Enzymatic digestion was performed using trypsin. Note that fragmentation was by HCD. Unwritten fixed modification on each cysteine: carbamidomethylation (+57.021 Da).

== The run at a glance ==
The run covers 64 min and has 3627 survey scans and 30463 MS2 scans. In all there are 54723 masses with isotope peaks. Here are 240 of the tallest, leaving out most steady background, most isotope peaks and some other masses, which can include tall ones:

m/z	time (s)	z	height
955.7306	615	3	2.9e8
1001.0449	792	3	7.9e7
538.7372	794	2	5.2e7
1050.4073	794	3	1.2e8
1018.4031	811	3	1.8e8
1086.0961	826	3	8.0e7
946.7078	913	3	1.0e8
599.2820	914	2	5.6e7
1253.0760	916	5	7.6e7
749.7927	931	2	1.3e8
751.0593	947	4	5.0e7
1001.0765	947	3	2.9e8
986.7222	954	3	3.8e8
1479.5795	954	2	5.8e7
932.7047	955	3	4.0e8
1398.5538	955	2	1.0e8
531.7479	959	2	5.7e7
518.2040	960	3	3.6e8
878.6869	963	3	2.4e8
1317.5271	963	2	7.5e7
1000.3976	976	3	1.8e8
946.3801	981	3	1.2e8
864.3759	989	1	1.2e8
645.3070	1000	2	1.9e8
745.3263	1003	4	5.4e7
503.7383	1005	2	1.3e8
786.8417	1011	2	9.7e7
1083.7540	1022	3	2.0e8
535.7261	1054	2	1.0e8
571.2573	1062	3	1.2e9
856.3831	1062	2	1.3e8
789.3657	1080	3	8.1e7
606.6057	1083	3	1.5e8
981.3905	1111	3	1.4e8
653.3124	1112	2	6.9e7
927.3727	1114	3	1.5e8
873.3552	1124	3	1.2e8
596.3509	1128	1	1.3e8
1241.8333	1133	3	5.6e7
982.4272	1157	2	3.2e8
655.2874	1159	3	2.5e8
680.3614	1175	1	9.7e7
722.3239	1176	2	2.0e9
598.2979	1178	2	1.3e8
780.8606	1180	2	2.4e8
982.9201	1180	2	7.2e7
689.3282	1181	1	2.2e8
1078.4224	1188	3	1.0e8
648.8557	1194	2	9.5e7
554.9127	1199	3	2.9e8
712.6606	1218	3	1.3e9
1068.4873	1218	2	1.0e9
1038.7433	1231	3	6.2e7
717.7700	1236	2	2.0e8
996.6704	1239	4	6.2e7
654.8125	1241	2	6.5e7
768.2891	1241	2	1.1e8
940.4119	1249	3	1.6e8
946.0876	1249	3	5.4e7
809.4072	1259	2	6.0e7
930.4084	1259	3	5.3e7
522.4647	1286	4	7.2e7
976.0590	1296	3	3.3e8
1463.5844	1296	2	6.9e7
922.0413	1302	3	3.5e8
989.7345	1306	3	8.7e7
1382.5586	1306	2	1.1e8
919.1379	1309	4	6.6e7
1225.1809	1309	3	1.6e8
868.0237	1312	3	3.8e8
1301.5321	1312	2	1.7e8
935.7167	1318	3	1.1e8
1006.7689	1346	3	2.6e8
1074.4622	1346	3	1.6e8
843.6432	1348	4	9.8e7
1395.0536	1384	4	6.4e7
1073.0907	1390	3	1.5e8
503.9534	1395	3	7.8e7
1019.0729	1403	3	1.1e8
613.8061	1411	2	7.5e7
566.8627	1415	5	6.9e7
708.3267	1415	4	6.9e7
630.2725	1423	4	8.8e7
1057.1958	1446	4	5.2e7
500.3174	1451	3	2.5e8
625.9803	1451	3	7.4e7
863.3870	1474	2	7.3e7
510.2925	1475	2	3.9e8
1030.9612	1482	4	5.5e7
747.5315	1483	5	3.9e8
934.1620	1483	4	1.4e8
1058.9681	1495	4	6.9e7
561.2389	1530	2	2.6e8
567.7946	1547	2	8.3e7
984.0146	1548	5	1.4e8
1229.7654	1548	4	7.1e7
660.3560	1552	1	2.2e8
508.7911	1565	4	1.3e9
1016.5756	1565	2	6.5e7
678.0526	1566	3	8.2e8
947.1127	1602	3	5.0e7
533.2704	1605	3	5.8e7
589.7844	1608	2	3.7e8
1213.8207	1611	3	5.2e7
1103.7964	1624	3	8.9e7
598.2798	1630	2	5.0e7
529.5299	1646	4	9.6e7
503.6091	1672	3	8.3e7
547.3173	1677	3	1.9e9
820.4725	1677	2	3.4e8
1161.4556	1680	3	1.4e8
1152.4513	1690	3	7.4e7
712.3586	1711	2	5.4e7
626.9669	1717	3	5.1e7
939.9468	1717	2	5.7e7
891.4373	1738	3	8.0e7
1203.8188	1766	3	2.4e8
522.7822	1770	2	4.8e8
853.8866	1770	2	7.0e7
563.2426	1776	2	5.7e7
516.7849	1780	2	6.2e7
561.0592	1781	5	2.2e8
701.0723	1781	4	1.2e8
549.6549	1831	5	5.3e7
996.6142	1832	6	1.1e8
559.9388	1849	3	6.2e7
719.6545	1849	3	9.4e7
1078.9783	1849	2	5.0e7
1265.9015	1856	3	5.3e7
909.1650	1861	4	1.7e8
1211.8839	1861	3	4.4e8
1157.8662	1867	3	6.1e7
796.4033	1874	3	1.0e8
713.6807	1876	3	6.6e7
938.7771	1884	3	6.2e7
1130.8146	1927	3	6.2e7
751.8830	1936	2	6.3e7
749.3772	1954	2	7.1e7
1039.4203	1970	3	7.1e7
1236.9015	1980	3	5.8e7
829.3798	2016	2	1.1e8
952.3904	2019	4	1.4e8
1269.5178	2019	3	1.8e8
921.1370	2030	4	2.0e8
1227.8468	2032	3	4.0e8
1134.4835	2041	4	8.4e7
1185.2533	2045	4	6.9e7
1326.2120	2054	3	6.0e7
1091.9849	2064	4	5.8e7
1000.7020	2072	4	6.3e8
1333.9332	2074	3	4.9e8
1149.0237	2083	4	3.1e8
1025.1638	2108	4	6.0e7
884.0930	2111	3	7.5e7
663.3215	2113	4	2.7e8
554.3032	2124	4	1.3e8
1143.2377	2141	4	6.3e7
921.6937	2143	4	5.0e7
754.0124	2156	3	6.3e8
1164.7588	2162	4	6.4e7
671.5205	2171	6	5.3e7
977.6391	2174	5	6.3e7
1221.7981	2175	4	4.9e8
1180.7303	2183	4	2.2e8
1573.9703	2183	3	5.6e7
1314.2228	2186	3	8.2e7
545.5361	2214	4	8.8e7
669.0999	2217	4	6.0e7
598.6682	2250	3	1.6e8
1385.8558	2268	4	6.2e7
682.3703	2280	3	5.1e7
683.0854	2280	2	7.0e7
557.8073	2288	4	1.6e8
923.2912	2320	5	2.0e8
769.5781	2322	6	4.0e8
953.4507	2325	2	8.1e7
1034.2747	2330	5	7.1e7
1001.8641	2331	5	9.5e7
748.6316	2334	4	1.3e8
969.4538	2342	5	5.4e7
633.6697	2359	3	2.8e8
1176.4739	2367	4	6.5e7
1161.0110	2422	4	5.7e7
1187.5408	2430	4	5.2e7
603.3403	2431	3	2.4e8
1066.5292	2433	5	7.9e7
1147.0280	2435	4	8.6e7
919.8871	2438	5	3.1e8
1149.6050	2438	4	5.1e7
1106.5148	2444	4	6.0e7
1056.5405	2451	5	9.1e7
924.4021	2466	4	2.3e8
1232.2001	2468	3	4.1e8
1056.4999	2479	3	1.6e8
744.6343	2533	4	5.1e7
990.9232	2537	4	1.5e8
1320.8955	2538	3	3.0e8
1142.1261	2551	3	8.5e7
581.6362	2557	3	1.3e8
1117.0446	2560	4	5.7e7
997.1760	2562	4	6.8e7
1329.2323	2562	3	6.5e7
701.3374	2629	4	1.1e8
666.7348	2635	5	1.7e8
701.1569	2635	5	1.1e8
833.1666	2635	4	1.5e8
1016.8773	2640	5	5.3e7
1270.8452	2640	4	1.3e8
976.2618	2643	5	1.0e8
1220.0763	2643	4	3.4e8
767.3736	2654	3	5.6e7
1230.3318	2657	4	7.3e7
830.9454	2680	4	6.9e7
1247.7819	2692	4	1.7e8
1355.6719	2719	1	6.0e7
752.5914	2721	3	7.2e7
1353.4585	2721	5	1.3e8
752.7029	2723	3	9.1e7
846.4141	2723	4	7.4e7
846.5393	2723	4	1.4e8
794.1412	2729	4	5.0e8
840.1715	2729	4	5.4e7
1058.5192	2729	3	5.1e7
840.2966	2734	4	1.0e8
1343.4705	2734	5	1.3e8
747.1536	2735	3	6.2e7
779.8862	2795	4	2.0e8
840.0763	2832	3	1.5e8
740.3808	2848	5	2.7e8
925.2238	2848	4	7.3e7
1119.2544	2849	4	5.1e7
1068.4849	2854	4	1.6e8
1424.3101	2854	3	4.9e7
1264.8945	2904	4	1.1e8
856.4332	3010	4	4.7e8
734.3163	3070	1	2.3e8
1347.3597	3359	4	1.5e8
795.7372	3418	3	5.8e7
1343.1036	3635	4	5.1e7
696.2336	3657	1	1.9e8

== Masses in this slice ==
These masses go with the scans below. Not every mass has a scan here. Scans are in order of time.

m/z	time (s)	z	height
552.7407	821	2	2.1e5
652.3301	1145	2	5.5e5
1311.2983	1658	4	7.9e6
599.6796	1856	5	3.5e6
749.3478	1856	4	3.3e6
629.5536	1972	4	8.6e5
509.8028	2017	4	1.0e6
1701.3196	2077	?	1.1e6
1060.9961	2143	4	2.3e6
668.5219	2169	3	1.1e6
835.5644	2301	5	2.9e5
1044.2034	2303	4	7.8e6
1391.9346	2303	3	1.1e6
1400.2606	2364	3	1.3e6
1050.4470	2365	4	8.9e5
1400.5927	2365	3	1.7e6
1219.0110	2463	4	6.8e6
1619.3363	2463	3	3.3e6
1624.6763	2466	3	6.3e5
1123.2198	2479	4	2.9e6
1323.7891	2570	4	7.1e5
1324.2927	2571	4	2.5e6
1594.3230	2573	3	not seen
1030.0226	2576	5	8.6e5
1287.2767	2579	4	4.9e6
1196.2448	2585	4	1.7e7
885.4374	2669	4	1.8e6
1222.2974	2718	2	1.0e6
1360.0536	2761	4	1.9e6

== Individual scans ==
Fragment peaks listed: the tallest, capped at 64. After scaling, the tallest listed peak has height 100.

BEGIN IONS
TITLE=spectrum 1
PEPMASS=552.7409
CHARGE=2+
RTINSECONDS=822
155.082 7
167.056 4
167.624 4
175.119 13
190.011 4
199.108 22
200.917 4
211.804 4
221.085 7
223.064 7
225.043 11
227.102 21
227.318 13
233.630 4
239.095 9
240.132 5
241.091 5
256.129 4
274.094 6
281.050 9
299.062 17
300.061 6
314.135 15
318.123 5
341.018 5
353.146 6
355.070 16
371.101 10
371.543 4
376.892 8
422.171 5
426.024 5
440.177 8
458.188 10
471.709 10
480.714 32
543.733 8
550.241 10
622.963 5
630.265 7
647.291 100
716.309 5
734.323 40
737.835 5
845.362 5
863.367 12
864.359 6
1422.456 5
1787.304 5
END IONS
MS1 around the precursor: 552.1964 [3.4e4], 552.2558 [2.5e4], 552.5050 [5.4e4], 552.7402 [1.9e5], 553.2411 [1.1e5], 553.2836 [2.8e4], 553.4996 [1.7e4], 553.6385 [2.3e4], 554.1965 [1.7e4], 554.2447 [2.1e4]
Peak identities:
* 175.119 = y1
* 550.241 = y5
* 647.291 = y6
* 734.323 = y7
* 863.367 = y8
* 480.714 = y9++
* 458.188 = b5
* 318.123 = y2-NH3
* 630.265 = y6-NH3
* 716.309 = y7-H2O
* 845.362 = y8-H2O
* 471.709 = y9-H2O++
* 353.146 = b4-H2O
* 440.177 = b5-H2O
* 543.733 = parent-H2O++
* 155.082 = internal GP
* 199.108 = internal PE-CO
* 227.102 = internal PE
* 314.135 = internal PES
Interpretation: SGPESPGSACR (very high, 99%)

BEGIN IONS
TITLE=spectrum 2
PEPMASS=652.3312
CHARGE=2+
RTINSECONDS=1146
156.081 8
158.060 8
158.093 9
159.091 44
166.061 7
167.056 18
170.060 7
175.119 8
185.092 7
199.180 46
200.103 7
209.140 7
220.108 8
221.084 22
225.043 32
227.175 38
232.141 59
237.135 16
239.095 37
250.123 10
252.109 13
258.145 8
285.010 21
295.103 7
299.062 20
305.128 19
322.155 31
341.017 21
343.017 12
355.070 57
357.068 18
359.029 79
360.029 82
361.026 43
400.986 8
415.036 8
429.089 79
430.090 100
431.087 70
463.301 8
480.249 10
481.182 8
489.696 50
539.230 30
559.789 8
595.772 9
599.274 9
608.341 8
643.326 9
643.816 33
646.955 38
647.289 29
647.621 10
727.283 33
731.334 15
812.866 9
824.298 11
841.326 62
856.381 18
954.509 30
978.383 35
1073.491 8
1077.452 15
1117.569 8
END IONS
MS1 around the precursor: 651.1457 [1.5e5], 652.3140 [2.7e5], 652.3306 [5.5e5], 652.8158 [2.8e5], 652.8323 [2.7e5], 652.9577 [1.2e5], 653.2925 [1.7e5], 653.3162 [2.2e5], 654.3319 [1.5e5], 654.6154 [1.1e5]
Peak identities:
* 480.249 = y4
* 608.341 = y5
* 954.509 = y8
* 1117.569 = y9
* 322.155 = a2
* 643.326 = parent-H2O++
* 643.816 = parent-NH3++
* 159.091 = immonium W
Interpretation: WYSMKKTTMK (high, 90%)
Further peaks fit a co-eluting peptide: LIVHNGYCDGR (2+), giving y1 175.119, b2 227.175, y2 232.141, b4 463.301, y6 727.283, y7 841.326, y8 978.383, y9 1077.452

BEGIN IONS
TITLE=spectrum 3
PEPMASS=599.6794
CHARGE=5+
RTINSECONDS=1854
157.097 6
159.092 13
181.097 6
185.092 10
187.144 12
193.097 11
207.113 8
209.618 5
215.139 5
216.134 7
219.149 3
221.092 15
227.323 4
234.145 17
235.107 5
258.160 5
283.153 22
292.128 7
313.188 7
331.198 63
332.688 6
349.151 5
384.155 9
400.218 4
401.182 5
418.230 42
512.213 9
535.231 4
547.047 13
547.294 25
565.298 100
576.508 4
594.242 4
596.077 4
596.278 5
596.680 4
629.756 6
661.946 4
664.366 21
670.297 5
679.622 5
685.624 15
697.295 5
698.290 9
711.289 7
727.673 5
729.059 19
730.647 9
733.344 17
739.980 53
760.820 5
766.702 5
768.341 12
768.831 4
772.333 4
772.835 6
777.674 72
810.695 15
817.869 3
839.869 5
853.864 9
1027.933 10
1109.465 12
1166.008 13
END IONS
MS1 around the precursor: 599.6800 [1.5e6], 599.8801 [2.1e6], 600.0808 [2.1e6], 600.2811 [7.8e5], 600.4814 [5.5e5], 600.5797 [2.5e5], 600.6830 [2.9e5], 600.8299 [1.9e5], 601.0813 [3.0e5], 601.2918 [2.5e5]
Peak identities:
* 234.145 = y2
* 331.198 = y3
* 418.230 = y4
* 209.618 = y4++
* 565.298 = y5
* 283.153 = y5++
* 664.366 = y6
* 332.688 = y6++
* 733.344 = y19+++
* 221.092 = b2
* 384.155 = b3
* 512.213 = b4
* 698.290 = b5
* 661.946 = b16+++
* 1027.933 = b17++
* 685.624 = b17+++
* 1109.465 = b18++
* 739.980 = b18+++
* 1166.008 = b19++
* 777.674 = b19+++
* 810.695 = b20+++
* 216.134 = y2-H2O
* 313.188 = y3-H2O
* 157.097 = y3-H2O++
* 400.218 = y4-H2O
* 193.097 = a2
* 670.297 = a5
* 596.077 = parent-H2O^5
* 596.278 = parent-NH3^5
* 185.092 = internal SP
* 207.113 = internal AY-CO
* 235.107 = internal AY
* 292.128 = internal YQ
* 349.151 = internal GYQ
* 535.231 = internal GYQW
* 159.092 = immonium W
Interpretation: YGYQWVSEEHEEAHHTAYLVFSPSK (very high, 99%)

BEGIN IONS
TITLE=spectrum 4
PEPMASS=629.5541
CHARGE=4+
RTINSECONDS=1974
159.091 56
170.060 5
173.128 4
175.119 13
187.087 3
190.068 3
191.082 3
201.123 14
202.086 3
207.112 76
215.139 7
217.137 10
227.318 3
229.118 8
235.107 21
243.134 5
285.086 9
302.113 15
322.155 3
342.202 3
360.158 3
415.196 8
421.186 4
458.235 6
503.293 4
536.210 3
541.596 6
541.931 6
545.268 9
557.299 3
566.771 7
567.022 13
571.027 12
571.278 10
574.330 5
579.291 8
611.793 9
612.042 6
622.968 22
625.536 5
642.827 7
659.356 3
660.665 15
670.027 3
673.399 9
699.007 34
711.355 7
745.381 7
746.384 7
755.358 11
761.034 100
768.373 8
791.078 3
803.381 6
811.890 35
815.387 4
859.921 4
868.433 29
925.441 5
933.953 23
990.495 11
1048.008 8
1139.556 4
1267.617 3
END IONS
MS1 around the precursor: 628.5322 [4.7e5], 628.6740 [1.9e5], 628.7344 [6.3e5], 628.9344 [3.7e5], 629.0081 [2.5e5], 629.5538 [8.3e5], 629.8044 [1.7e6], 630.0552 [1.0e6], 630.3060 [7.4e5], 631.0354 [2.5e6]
Peak identities:
* 175.119 = y1
* 642.827 = y10++
* 711.355 = y11++
* 768.373 = y12++
* 811.890 = y13++
* 541.596 = y13+++
* 868.433 = y14++
* 579.291 = y14+++
* 933.953 = y15++
* 622.968 = y15+++
* 990.495 = y16++
* 660.665 = y16+++
* 1048.008 = y17++
* 699.007 = y17+++
* 761.034 = y18+++
* 571.027 = y18++++
* 815.387 = y19+++
* 611.793 = y19++++
* 235.107 = b2
* 421.186 = b3
* 536.210 = b4
* 1139.556 = y9-NH3
* 1267.617 = y10-NH3
* 803.381 = y13-NH3++
* 859.921 = y14-NH3++
* 925.441 = y15-NH3++
* 207.112 = a2
* 173.128 = internal IS-CO
* 201.123 = internal IS
* 229.118 = internal DI
* 302.113 = internal WD
* 360.158 = internal DIM
* 415.196 = internal WDI
* 159.091 = immonium W
* 541.931 = y13+++ 13C
* 571.278 = y18++++ 13C
* 612.042 = y19++++ 13C
Interpretation: AYWDIMISNHQNSNRYLYAR (very high, 99%)

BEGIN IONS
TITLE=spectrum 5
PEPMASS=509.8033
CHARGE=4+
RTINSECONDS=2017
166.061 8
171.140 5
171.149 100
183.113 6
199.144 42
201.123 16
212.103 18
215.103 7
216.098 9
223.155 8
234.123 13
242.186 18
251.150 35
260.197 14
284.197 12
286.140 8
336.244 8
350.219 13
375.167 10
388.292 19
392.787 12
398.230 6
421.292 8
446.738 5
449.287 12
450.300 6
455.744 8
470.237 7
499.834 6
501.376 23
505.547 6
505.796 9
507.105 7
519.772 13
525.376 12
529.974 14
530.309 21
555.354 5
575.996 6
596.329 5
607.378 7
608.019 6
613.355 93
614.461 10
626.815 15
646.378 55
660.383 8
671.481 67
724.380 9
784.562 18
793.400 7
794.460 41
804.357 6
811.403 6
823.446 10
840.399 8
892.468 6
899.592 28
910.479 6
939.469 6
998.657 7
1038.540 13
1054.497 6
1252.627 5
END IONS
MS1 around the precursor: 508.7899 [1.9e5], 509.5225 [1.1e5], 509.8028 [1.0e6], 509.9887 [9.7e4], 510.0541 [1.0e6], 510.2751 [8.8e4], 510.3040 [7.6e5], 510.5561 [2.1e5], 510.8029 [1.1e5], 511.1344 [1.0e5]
Peak identities:
* 260.197 = y2
* 388.292 = y3
* 501.376 = y4
* 614.461 = y5
* 671.481 = y6
* 336.244 = y6++
* 784.562 = y7
* 392.787 = y7++
* 899.592 = y8
* 450.300 = y8++
* 998.657 = y9
* 499.834 = y9++
* 607.378 = y11++
* 794.460 = y14++
* 529.974 = y14+++
* 613.355 = y16+++
* 646.378 = y17+++
* 199.144 = b2
* 449.287 = b4
* 660.383 = b6
* 823.446 = b7
* 910.479 = b8
* 455.744 = b8++
* 1038.540 = b9
* 519.772 = b9++
* 1252.627 = b11
* 626.815 = b11++
* 242.186 = y2-H2O
* 555.354 = y10-NH3++
* 892.468 = b8-H2O
* 446.738 = b8-H2O++
* 171.149 = a2
* 421.292 = a4
* 505.547 = parent-NH3++++
* 212.103 = internal PN
* 215.103 = internal VD
* 216.098 = internal SQ
* 223.155 = internal LH-CO
* 251.150 = internal LH
* 284.197 = internal IGL
* 286.140 = internal DIG
* 350.219 = internal VLH
* 375.167 = internal PNY
* 505.796 = parent-NH3++++ 13C
* 530.309 = y14+++ 13C
Interpretation: VVLHPNYSQVDIGLIKLK (very high, 99%)

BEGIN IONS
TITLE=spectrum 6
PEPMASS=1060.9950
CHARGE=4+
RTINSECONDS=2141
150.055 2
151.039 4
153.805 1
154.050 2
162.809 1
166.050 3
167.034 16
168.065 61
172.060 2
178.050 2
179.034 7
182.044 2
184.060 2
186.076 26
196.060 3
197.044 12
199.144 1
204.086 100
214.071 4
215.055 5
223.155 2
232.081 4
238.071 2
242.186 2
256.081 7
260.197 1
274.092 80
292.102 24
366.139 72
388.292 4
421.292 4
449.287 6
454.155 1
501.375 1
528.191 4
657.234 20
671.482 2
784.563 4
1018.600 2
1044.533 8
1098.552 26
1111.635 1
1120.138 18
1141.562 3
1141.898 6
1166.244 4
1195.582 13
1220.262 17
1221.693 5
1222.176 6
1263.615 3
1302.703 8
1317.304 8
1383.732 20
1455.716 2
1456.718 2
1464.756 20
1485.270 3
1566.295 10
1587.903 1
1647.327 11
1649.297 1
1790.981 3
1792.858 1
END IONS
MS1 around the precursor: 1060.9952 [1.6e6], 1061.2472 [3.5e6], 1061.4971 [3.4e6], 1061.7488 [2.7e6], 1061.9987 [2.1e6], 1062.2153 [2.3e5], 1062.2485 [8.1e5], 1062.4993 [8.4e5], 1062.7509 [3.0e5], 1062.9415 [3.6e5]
Peak identities:
* 260.197 = y2
* 388.292 = y3
* 501.375 = y4
* 671.482 = y6
* 784.563 = y7
* 1587.903 = y14
* 199.144 = b2
* 449.287 = b4
* 242.186 = y2-H2O
* 421.292 = a4
* 168.065 = oxonium HexNAc-2H2O
* 186.076 = oxonium HexNAc-H2O
* 204.086 = oxonium HexNAc
* 274.092 = oxonium NeuAc-H2O
* 292.102 = oxonium NeuAc
* 366.139 = oxonium HexHexNAc
* 528.191 = oxonium Hex2HexNAc
* 657.234 = oxonium HexHexNAcNeuAc
* 1018.600 = Y0++
* 1120.138 = Y1++
* 1302.703 = Y3++
* 1383.732 = Y4++
* 1464.756 = Y5++
Interpretation: VVLHPN(+2204.77)YSQVDIGLIKLK (high, 90%)

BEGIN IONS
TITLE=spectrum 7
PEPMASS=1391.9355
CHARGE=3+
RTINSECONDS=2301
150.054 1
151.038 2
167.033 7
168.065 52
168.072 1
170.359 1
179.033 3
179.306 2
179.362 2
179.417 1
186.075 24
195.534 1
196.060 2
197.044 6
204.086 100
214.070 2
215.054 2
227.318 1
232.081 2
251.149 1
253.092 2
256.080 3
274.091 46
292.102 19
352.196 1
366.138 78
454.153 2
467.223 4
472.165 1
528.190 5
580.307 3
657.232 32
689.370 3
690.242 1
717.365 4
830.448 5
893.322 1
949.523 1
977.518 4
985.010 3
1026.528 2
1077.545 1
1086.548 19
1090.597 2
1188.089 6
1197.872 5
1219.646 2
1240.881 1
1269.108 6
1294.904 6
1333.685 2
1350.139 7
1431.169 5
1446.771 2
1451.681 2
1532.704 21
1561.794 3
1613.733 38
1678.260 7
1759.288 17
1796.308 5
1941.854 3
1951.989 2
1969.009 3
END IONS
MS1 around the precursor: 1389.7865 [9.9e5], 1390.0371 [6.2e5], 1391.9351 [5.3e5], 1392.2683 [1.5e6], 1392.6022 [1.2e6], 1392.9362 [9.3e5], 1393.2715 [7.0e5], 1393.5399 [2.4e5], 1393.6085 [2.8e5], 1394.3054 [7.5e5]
Peak identities:
* 352.196 = b3
* 467.223 = b4
* 580.307 = b5
* 717.365 = b6
* 830.448 = b7
* 977.518 = b8
* 1090.597 = b9
* 1219.646 = b10
* 1333.685 = b11
* 1446.771 = b12
* 1561.794 = b13
* 689.370 = a6
* 949.523 = a8
* 168.065 = oxonium HexNAc-2H2O
* 186.075 = oxonium HexNAc-H2O
* 204.086 = oxonium HexNAc
* 274.091 = oxonium NeuAc-H2O
* 292.102 = oxonium NeuAc
* 366.138 = oxonium HexHexNAc
* 528.190 = oxonium Hex2HexNAc
* 657.232 = oxonium HexHexNAcNeuAc
* 985.010 = Y0++
* 1086.548 = Y1++
* 1188.089 = Y2++
* 1269.108 = Y3++
* 1350.139 = Y4++
* 1431.169 = Y5++
* 1969.009 = Y0
* 251.149 = internal IH
* 253.092 = internal HD
Interpretation: TIHDLHLFIENIDFN(+2204.77)K (high, 90%)

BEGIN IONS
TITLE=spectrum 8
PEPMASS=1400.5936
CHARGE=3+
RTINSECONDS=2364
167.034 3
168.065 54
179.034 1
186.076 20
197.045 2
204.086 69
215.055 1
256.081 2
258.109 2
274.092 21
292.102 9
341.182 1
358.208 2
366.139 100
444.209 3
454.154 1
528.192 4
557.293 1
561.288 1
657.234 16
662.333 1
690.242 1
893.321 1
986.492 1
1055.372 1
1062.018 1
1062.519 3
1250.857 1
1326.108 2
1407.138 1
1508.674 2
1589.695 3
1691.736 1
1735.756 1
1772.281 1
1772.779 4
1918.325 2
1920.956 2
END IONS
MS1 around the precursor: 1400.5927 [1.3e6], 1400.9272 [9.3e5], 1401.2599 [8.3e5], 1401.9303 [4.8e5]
Peak identities: -
Interpretation: unassigned

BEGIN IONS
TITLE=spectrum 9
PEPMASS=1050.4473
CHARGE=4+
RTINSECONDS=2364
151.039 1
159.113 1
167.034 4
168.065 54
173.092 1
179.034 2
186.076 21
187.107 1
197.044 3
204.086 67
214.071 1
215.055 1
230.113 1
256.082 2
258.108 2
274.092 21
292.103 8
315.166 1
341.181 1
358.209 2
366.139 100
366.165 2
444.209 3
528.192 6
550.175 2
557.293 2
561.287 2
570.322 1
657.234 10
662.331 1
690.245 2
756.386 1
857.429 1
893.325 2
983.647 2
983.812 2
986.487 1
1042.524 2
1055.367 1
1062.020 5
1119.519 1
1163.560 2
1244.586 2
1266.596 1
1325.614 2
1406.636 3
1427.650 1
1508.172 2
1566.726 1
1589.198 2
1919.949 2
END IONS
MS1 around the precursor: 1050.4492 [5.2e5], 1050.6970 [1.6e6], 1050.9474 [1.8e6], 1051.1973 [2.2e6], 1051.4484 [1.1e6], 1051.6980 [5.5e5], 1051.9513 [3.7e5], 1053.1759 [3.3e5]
Peak identities:
* 358.209 = y3
* 187.107 = b2
* 315.166 = b3
* 444.209 = b4
* 557.293 = b5
* 756.386 = b7
* 857.429 = b8
* 341.181 = y3-NH3
* 986.487 = b9-H2O
* 159.113 = a2
* 168.065 = oxonium HexNAc-2H2O
* 186.076 = oxonium HexNAc-H2O
* 204.086 = oxonium HexNAc
* 274.092 = oxonium NeuAc-H2O
* 292.103 = oxonium NeuAc
* 366.139 = oxonium HexHexNAc
* 528.192 = oxonium Hex2HexNAc
* 657.234 = oxonium HexHexNAcNeuAc
* 1062.020 = Y1++
* 1163.560 = Y2++
* 1244.586 = Y3++
* 1325.614 = Y4++
* 1406.636 = Y5++
* 1919.949 = Y0
* 173.092 = internal AT
* 230.113 = internal QE-CO
* 258.108 = internal QE
Interpretation: SVQEIQATFFYFTPN(+2278.81)K (high, 90%)

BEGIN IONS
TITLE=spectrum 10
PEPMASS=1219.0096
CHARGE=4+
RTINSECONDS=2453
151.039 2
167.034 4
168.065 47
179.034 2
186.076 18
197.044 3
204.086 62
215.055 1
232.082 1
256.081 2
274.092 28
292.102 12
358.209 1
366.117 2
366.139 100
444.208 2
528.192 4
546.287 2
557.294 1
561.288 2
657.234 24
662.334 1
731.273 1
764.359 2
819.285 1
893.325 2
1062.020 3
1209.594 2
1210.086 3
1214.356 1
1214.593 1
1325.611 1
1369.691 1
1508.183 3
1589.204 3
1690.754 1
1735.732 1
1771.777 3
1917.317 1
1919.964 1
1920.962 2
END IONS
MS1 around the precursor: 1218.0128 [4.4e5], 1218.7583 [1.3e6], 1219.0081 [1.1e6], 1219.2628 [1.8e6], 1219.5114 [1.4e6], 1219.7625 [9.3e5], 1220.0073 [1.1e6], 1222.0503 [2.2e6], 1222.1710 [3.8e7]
Peak identities:
* 358.209 = y3
* 444.208 = b4
* 557.294 = b5
* 168.065 = oxonium HexNAc-2H2O
* 186.076 = oxonium HexNAc-H2O
* 204.086 = oxonium HexNAc
* 366.139 = oxonium HexHexNAc
* 528.192 = oxonium Hex2HexNAc
* 1062.020 = Y1++
* 1325.611 = Y4++
* 1919.964 = Y0
* 1920.962 = Y0 13C
Interpretation: SVQEIQATFFYFTPNK plus an N-glycan near 2953 Da; its composition is open (high, 90%)

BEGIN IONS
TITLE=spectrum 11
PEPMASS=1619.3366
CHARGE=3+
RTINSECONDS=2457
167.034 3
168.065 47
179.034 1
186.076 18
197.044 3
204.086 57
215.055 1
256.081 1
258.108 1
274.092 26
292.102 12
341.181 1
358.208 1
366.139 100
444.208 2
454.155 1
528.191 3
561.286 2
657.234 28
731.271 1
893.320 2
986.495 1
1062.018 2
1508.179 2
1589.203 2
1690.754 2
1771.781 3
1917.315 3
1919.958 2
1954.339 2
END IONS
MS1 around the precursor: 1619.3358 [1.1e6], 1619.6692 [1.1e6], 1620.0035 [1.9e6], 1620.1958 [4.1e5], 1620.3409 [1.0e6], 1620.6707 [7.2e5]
Peak identities: -
Interpretation: no confident match

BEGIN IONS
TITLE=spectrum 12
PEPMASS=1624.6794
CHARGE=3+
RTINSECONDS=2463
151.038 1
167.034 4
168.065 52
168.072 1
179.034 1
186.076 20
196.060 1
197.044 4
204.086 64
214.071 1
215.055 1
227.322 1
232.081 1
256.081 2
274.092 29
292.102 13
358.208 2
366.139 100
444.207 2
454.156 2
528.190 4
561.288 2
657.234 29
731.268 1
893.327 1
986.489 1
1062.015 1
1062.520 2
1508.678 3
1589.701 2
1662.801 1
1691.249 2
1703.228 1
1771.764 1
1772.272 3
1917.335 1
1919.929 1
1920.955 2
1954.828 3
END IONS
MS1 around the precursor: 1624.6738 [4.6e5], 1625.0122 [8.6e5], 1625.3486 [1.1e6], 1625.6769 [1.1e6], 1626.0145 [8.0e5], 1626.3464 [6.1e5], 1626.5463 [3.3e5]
Peak identities: -
Interpretation: no peptide assigned

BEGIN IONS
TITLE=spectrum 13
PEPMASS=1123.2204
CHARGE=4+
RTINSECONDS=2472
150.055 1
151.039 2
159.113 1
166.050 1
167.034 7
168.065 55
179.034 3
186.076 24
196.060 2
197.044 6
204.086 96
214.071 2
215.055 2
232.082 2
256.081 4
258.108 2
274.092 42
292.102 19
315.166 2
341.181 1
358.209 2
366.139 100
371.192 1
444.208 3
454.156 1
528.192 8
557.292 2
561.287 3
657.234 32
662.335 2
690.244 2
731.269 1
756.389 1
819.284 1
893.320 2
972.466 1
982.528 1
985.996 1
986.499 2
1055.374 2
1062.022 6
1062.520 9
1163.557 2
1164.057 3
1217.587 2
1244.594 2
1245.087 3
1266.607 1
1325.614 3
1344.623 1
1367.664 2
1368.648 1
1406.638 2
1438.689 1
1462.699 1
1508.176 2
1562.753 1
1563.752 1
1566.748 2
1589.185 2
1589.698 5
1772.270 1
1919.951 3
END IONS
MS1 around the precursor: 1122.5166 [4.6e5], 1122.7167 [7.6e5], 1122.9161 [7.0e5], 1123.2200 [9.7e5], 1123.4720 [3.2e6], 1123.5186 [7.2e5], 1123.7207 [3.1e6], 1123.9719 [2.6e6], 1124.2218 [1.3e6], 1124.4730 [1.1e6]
Peak identities:
* 358.209 = y3
* 315.166 = b3
* 444.208 = b4
* 557.292 = b5
* 756.389 = b7
* 1562.753 = b13
* 341.181 = y3-NH3
* 1217.587 = y10-H2O
* 986.499 = b9-H2O
* 159.113 = a2
* 168.065 = oxonium HexNAc-2H2O
* 186.076 = oxonium HexNAc-H2O
* 204.086 = oxonium HexNAc
* 274.092 = oxonium NeuAc-H2O
* 292.102 = oxonium NeuAc
* 366.139 = oxonium HexHexNAc
* 528.192 = oxonium Hex2HexNAc
* 657.234 = oxonium HexHexNAcNeuAc
* 1062.022 = Y1++
* 1163.557 = Y2++
* 1244.594 = Y3++
* 1325.614 = Y4++
* 1406.638 = Y5++
* 1919.951 = Y0
* 258.108 = internal QE
* 371.192 = internal QEI
* 1062.520 = Y1++ 13C
* 1164.057 = Y2++ 13C
* 1245.087 = Y3++ 13C
* 1563.752 = b13 13C
Interpretation: SVQEIQATFFYFTPN(+2569.90)K (high, 90%)

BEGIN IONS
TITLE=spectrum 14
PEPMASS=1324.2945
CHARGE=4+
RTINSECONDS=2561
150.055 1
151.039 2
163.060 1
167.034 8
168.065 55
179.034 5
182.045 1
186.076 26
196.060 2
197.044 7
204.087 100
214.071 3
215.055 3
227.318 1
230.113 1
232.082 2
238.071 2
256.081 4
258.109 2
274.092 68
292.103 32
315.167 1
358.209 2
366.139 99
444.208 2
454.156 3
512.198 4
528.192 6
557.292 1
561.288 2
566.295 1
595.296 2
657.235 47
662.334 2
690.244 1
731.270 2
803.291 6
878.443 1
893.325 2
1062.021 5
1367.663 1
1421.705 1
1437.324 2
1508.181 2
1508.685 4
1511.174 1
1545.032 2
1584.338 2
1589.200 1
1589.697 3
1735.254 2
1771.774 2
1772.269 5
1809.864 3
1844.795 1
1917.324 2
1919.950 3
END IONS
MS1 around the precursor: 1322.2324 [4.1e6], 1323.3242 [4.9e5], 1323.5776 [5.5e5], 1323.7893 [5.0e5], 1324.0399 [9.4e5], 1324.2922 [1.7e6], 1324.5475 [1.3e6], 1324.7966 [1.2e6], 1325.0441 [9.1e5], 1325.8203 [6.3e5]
Peak identities:
* 358.209 = y3
* 315.167 = b3
* 444.208 = b4
* 557.292 = b5
* 168.065 = oxonium HexNAc-2H2O
* 186.076 = oxonium HexNAc-H2O
* 204.087 = oxonium HexNAc
* 274.092 = oxonium NeuAc-H2O
* 292.103 = oxonium NeuAc
* 366.139 = oxonium HexHexNAc
* 512.198 = oxonium HexHexNAcFuc
* 528.192 = oxonium Hex2HexNAc
* 657.235 = oxonium HexHexNAcNeuAc
* 1062.021 = Y1++
* 1919.950 = Y0
* 230.113 = internal QE-CO
* 258.109 = internal QE
Interpretation: SVQEIQATFFYFTPN(+3372.19)K picked at isotope +2 (high, 90%)

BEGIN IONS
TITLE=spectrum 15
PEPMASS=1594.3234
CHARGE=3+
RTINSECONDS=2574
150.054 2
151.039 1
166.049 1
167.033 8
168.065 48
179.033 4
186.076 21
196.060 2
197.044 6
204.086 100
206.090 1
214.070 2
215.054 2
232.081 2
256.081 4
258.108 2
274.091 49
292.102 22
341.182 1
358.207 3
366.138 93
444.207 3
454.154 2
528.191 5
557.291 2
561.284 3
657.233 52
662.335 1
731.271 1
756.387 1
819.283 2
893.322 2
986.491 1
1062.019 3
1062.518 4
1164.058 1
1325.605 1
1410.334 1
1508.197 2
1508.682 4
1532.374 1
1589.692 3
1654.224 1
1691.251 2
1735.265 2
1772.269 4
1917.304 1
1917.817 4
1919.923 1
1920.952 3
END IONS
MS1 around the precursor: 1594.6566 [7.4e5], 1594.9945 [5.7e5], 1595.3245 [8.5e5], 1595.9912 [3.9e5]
Peak identities:
* 358.207 = y3
* 444.207 = b4
* 557.291 = b5
* 756.387 = b7
* 341.182 = y3-NH3
* 986.491 = b9-H2O
* 168.065 = oxonium HexNAc-2H2O
* 186.076 = oxonium HexNAc-H2O
* 204.086 = oxonium HexNAc
* 274.091 = oxonium NeuAc-H2O
* 292.102 = oxonium NeuAc
* 366.138 = oxonium HexHexNAc
* 528.191 = oxonium Hex2HexNAc
* 657.233 = oxonium HexHexNAcNeuAc
* 1062.019 = Y1++
* 1325.605 = Y4++
* 1919.923 = Y0
* 258.108 = internal QE
* 1062.518 = Y1++ 13C
Interpretation: SVQEIQATFFYFTPN(+2861.00)K (high, 90%)

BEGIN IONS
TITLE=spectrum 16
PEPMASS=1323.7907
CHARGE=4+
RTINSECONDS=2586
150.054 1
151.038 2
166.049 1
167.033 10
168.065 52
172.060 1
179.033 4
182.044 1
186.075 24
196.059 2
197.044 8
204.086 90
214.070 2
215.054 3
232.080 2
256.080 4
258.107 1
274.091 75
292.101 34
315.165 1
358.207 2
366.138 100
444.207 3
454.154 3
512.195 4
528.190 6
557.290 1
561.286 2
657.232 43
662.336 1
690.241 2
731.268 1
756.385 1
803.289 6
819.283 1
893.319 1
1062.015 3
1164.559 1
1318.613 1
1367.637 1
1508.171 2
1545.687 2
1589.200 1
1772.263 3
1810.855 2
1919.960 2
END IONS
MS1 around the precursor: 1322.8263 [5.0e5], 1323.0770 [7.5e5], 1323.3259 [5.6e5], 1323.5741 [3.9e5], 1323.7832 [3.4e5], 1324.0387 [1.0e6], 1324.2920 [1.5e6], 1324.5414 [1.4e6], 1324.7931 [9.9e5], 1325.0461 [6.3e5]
Peak identities:
* 358.207 = y3
* 1164.559 = y9
* 315.165 = b3
* 444.207 = b4
* 557.290 = b5
* 756.385 = b7
* 168.065 = oxonium HexNAc-2H2O
* 186.075 = oxonium HexNAc-H2O
* 204.086 = oxonium HexNAc
* 274.091 = oxonium NeuAc-H2O
* 292.101 = oxonium NeuAc
* 366.138 = oxonium HexHexNAc
* 512.195 = oxonium HexHexNAcFuc
* 528.190 = oxonium Hex2HexNAc
* 657.232 = oxonium HexHexNAcNeuAc
* 1062.015 = Y1++
* 1919.960 = Y0
* 258.107 = internal QE
Interpretation: SVQEIQATFFYFTPN(+3372.19)K (high, 90%)

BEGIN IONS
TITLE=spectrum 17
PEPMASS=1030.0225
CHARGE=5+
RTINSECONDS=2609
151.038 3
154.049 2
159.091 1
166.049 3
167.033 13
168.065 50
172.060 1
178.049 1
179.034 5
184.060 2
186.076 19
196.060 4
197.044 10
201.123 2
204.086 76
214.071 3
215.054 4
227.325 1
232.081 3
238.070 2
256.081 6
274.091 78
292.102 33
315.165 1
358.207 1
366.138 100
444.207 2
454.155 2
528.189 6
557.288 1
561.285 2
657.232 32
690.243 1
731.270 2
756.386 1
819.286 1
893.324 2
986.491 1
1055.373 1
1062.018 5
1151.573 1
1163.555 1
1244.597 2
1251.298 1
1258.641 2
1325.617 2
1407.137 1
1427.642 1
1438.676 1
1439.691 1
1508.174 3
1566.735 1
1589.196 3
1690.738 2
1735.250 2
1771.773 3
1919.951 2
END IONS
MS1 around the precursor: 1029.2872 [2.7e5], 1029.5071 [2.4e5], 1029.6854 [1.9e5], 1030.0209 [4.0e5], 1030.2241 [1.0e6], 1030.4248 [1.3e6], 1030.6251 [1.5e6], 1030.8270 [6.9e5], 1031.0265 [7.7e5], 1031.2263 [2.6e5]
Peak identities:
* 358.207 = y3
* 315.165 = b3
* 444.207 = b4
* 557.288 = b5
* 756.386 = b7
* 1151.573 = b10
* 986.491 = b9-H2O
* 168.065 = oxonium HexNAc-2H2O
* 186.076 = oxonium HexNAc-H2O
* 204.086 = oxonium HexNAc
* 274.091 = oxonium NeuAc-H2O
* 292.102 = oxonium NeuAc
* 366.138 = oxonium HexHexNAc
* 528.189 = oxonium Hex2HexNAc
* 657.232 = oxonium HexHexNAcNeuAc
* 1062.018 = Y1++
* 1163.555 = Y2++
* 1325.617 = Y4++
* 1919.951 = Y0
Interpretation: SVQEIQATFFYFTPN(+3226.13)K (high, 90%)

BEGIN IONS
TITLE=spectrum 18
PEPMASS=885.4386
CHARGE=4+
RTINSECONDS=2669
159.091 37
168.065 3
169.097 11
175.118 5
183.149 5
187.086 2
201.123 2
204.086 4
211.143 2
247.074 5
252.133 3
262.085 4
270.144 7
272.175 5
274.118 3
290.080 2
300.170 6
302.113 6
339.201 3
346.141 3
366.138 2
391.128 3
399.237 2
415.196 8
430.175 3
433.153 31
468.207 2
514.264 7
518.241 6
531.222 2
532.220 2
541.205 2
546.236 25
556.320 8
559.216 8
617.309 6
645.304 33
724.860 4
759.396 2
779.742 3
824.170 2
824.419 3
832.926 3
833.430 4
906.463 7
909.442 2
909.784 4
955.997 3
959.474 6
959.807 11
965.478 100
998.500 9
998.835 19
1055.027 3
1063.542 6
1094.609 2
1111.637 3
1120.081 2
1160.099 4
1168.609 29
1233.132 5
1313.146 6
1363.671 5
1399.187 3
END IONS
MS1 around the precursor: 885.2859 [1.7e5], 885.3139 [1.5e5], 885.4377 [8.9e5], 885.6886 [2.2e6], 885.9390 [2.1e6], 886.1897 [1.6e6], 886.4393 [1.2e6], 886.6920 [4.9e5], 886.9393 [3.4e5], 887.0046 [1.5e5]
Peak identities:
* 175.118 = y1
* 1111.637 = y8
* 556.320 = y8++
* 759.396 = y12++
* 832.926 = y13++
* 906.463 = y14++
* 955.997 = y15++
* 1063.542 = y17++
* 1120.081 = y18++
* 1168.609 = y19++
* 1233.132 = y20++
* 1313.146 = y21++
* 1363.671 = y22++
* 909.442 = y22+++
* 1399.187 = y23++
* 965.478 = y24+++
* 998.500 = y25+++
* 247.074 = b2
* 433.153 = b3
* 546.236 = b4
* 645.304 = b5
* 1094.609 = y8-NH3
* 824.419 = y13-NH3++
* 1055.027 = y17-NH3++
* 1160.099 = y19-NH3++
* 518.241 = a4
* 617.309 = a5
* 169.097 = internal PA
* 183.149 = internal PI-CO
* 211.143 = internal PI
* 252.133 = internal PAT-H2O
* 262.085 = internal TC
* 270.144 = internal PAT
* 272.175 = internal WL-CO
* 274.118 = internal DW-CO
* 290.080 = internal CE
* 300.170 = internal WL
* 302.113 = internal DW
* 339.201 = internal PIQ
* 391.128 = internal TCE
* 399.237 = internal WLV
* 415.196 = internal DWL
* 430.175 = internal PATC
* 514.264 = internal DWLV
* 559.216 = internal PATCE
* 159.091 = immonium W
* 833.430 = y13++ 13C
* 909.784 = y22+++ 13C
* 998.835 = y25+++ 13C
Interpretation: MDWLVPATCEPIQSVFFFSGDKYYRVNLR (very high, 99%)

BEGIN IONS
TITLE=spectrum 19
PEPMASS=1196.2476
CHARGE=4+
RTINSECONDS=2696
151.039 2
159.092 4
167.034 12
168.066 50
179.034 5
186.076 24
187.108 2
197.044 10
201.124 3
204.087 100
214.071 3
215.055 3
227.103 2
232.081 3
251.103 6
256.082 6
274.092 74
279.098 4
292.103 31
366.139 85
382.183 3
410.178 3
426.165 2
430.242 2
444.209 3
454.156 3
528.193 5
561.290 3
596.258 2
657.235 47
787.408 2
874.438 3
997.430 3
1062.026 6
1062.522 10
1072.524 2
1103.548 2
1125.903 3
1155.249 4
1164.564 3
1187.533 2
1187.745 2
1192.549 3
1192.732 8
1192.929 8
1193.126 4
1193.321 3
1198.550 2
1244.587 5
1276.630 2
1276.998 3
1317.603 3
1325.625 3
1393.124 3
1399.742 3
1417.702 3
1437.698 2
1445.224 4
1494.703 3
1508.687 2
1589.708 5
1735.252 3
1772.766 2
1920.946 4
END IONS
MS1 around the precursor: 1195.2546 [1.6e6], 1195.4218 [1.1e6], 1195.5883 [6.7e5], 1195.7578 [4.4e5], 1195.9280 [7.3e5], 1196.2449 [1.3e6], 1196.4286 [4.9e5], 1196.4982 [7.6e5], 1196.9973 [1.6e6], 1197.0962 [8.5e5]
Peak identities:
* 1164.564 = y9
* 187.108 = b2
* 444.209 = b4
* 168.066 = oxonium HexNAc-2H2O
* 186.076 = oxonium HexNAc-H2O
* 204.087 = oxonium HexNAc
* 274.092 = oxonium NeuAc-H2O
* 292.103 = oxonium NeuAc
* 366.139 = oxonium HexHexNAc
* 528.193 = oxonium Hex2HexNAc
* 657.235 = oxonium HexHexNAcNeuAc
* 1062.026 = Y1++
* 1244.587 = Y3++
* 1325.625 = Y4++
* 1062.522 = Y1++ 13C
Interpretation: SVQEIQATFFYFTPN(+2861.00)K picked at isotope +1 (high, 90%)

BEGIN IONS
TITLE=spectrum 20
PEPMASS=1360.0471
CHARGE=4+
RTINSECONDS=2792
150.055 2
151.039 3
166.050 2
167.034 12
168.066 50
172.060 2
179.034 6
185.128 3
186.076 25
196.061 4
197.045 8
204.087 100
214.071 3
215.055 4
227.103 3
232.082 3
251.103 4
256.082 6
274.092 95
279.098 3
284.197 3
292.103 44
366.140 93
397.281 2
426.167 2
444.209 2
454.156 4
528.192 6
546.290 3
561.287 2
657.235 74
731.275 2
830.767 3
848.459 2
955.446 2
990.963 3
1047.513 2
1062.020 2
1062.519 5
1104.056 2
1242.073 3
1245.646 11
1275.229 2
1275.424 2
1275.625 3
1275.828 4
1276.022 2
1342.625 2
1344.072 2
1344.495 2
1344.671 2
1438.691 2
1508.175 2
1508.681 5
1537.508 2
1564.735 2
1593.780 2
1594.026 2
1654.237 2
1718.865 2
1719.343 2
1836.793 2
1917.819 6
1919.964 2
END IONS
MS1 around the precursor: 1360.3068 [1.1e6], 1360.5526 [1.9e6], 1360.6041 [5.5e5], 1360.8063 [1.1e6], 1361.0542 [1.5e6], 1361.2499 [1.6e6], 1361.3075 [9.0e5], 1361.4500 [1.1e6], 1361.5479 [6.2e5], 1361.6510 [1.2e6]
Peak identities: -
Interpretation: none found

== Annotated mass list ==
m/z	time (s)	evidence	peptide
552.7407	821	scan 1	SGPESPGSACR
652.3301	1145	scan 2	WYSMKKTTMK
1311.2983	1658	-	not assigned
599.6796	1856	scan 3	YGYQWVSEEHEEAHHTAYLVFSPSK
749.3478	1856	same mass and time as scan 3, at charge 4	YGYQWVSEEHEEAHHTAYLVFSPSK
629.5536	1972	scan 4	AYWDIMISNHQNSNRYLYAR
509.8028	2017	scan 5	VVLHPNYSQVDIGLIKLK
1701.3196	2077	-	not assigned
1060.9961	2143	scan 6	VVLHPN(+2204.77)YSQVDIGLIKLK
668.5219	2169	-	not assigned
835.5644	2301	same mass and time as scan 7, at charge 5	TIHDLHLFIENIDFN(+2204.77)K
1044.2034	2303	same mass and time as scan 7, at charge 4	TIHDLHLFIENIDFN(+2204.77)K
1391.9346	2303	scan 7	TIHDLHLFIENIDFN(+2204.77)K
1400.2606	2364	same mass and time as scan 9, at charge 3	SVQEIQATFFYFTPN(+2278.81)K
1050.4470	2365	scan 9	SVQEIQATFFYFTPN(+2278.81)K
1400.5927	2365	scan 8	not assigned
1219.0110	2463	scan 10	SVQEIQATFFYFTPNK with an N-glycan of about 2953 Da, composition not settled
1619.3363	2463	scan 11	not assigned
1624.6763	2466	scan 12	not assigned
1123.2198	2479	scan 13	SVQEIQATFFYFTPN(+2569.90)K
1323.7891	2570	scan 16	SVQEIQATFFYFTPN(+3372.19)K
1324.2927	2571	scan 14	SVQEIQATFFYFTPN(+3372.19)K picked at isotope +2
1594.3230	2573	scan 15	SVQEIQATFFYFTPN(+2861.00)K
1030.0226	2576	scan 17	SVQEIQATFFYFTPN(+3226.13)K
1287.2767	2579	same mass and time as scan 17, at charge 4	SVQEIQATFFYFTPN(+3226.13)K
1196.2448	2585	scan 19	SVQEIQATFFYFTPN(+2861.00)K picked at isotope +1
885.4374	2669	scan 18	MDWLVPATCEPIQSVFFFSGDKYYRVNLR
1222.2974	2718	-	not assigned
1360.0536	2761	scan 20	not assigned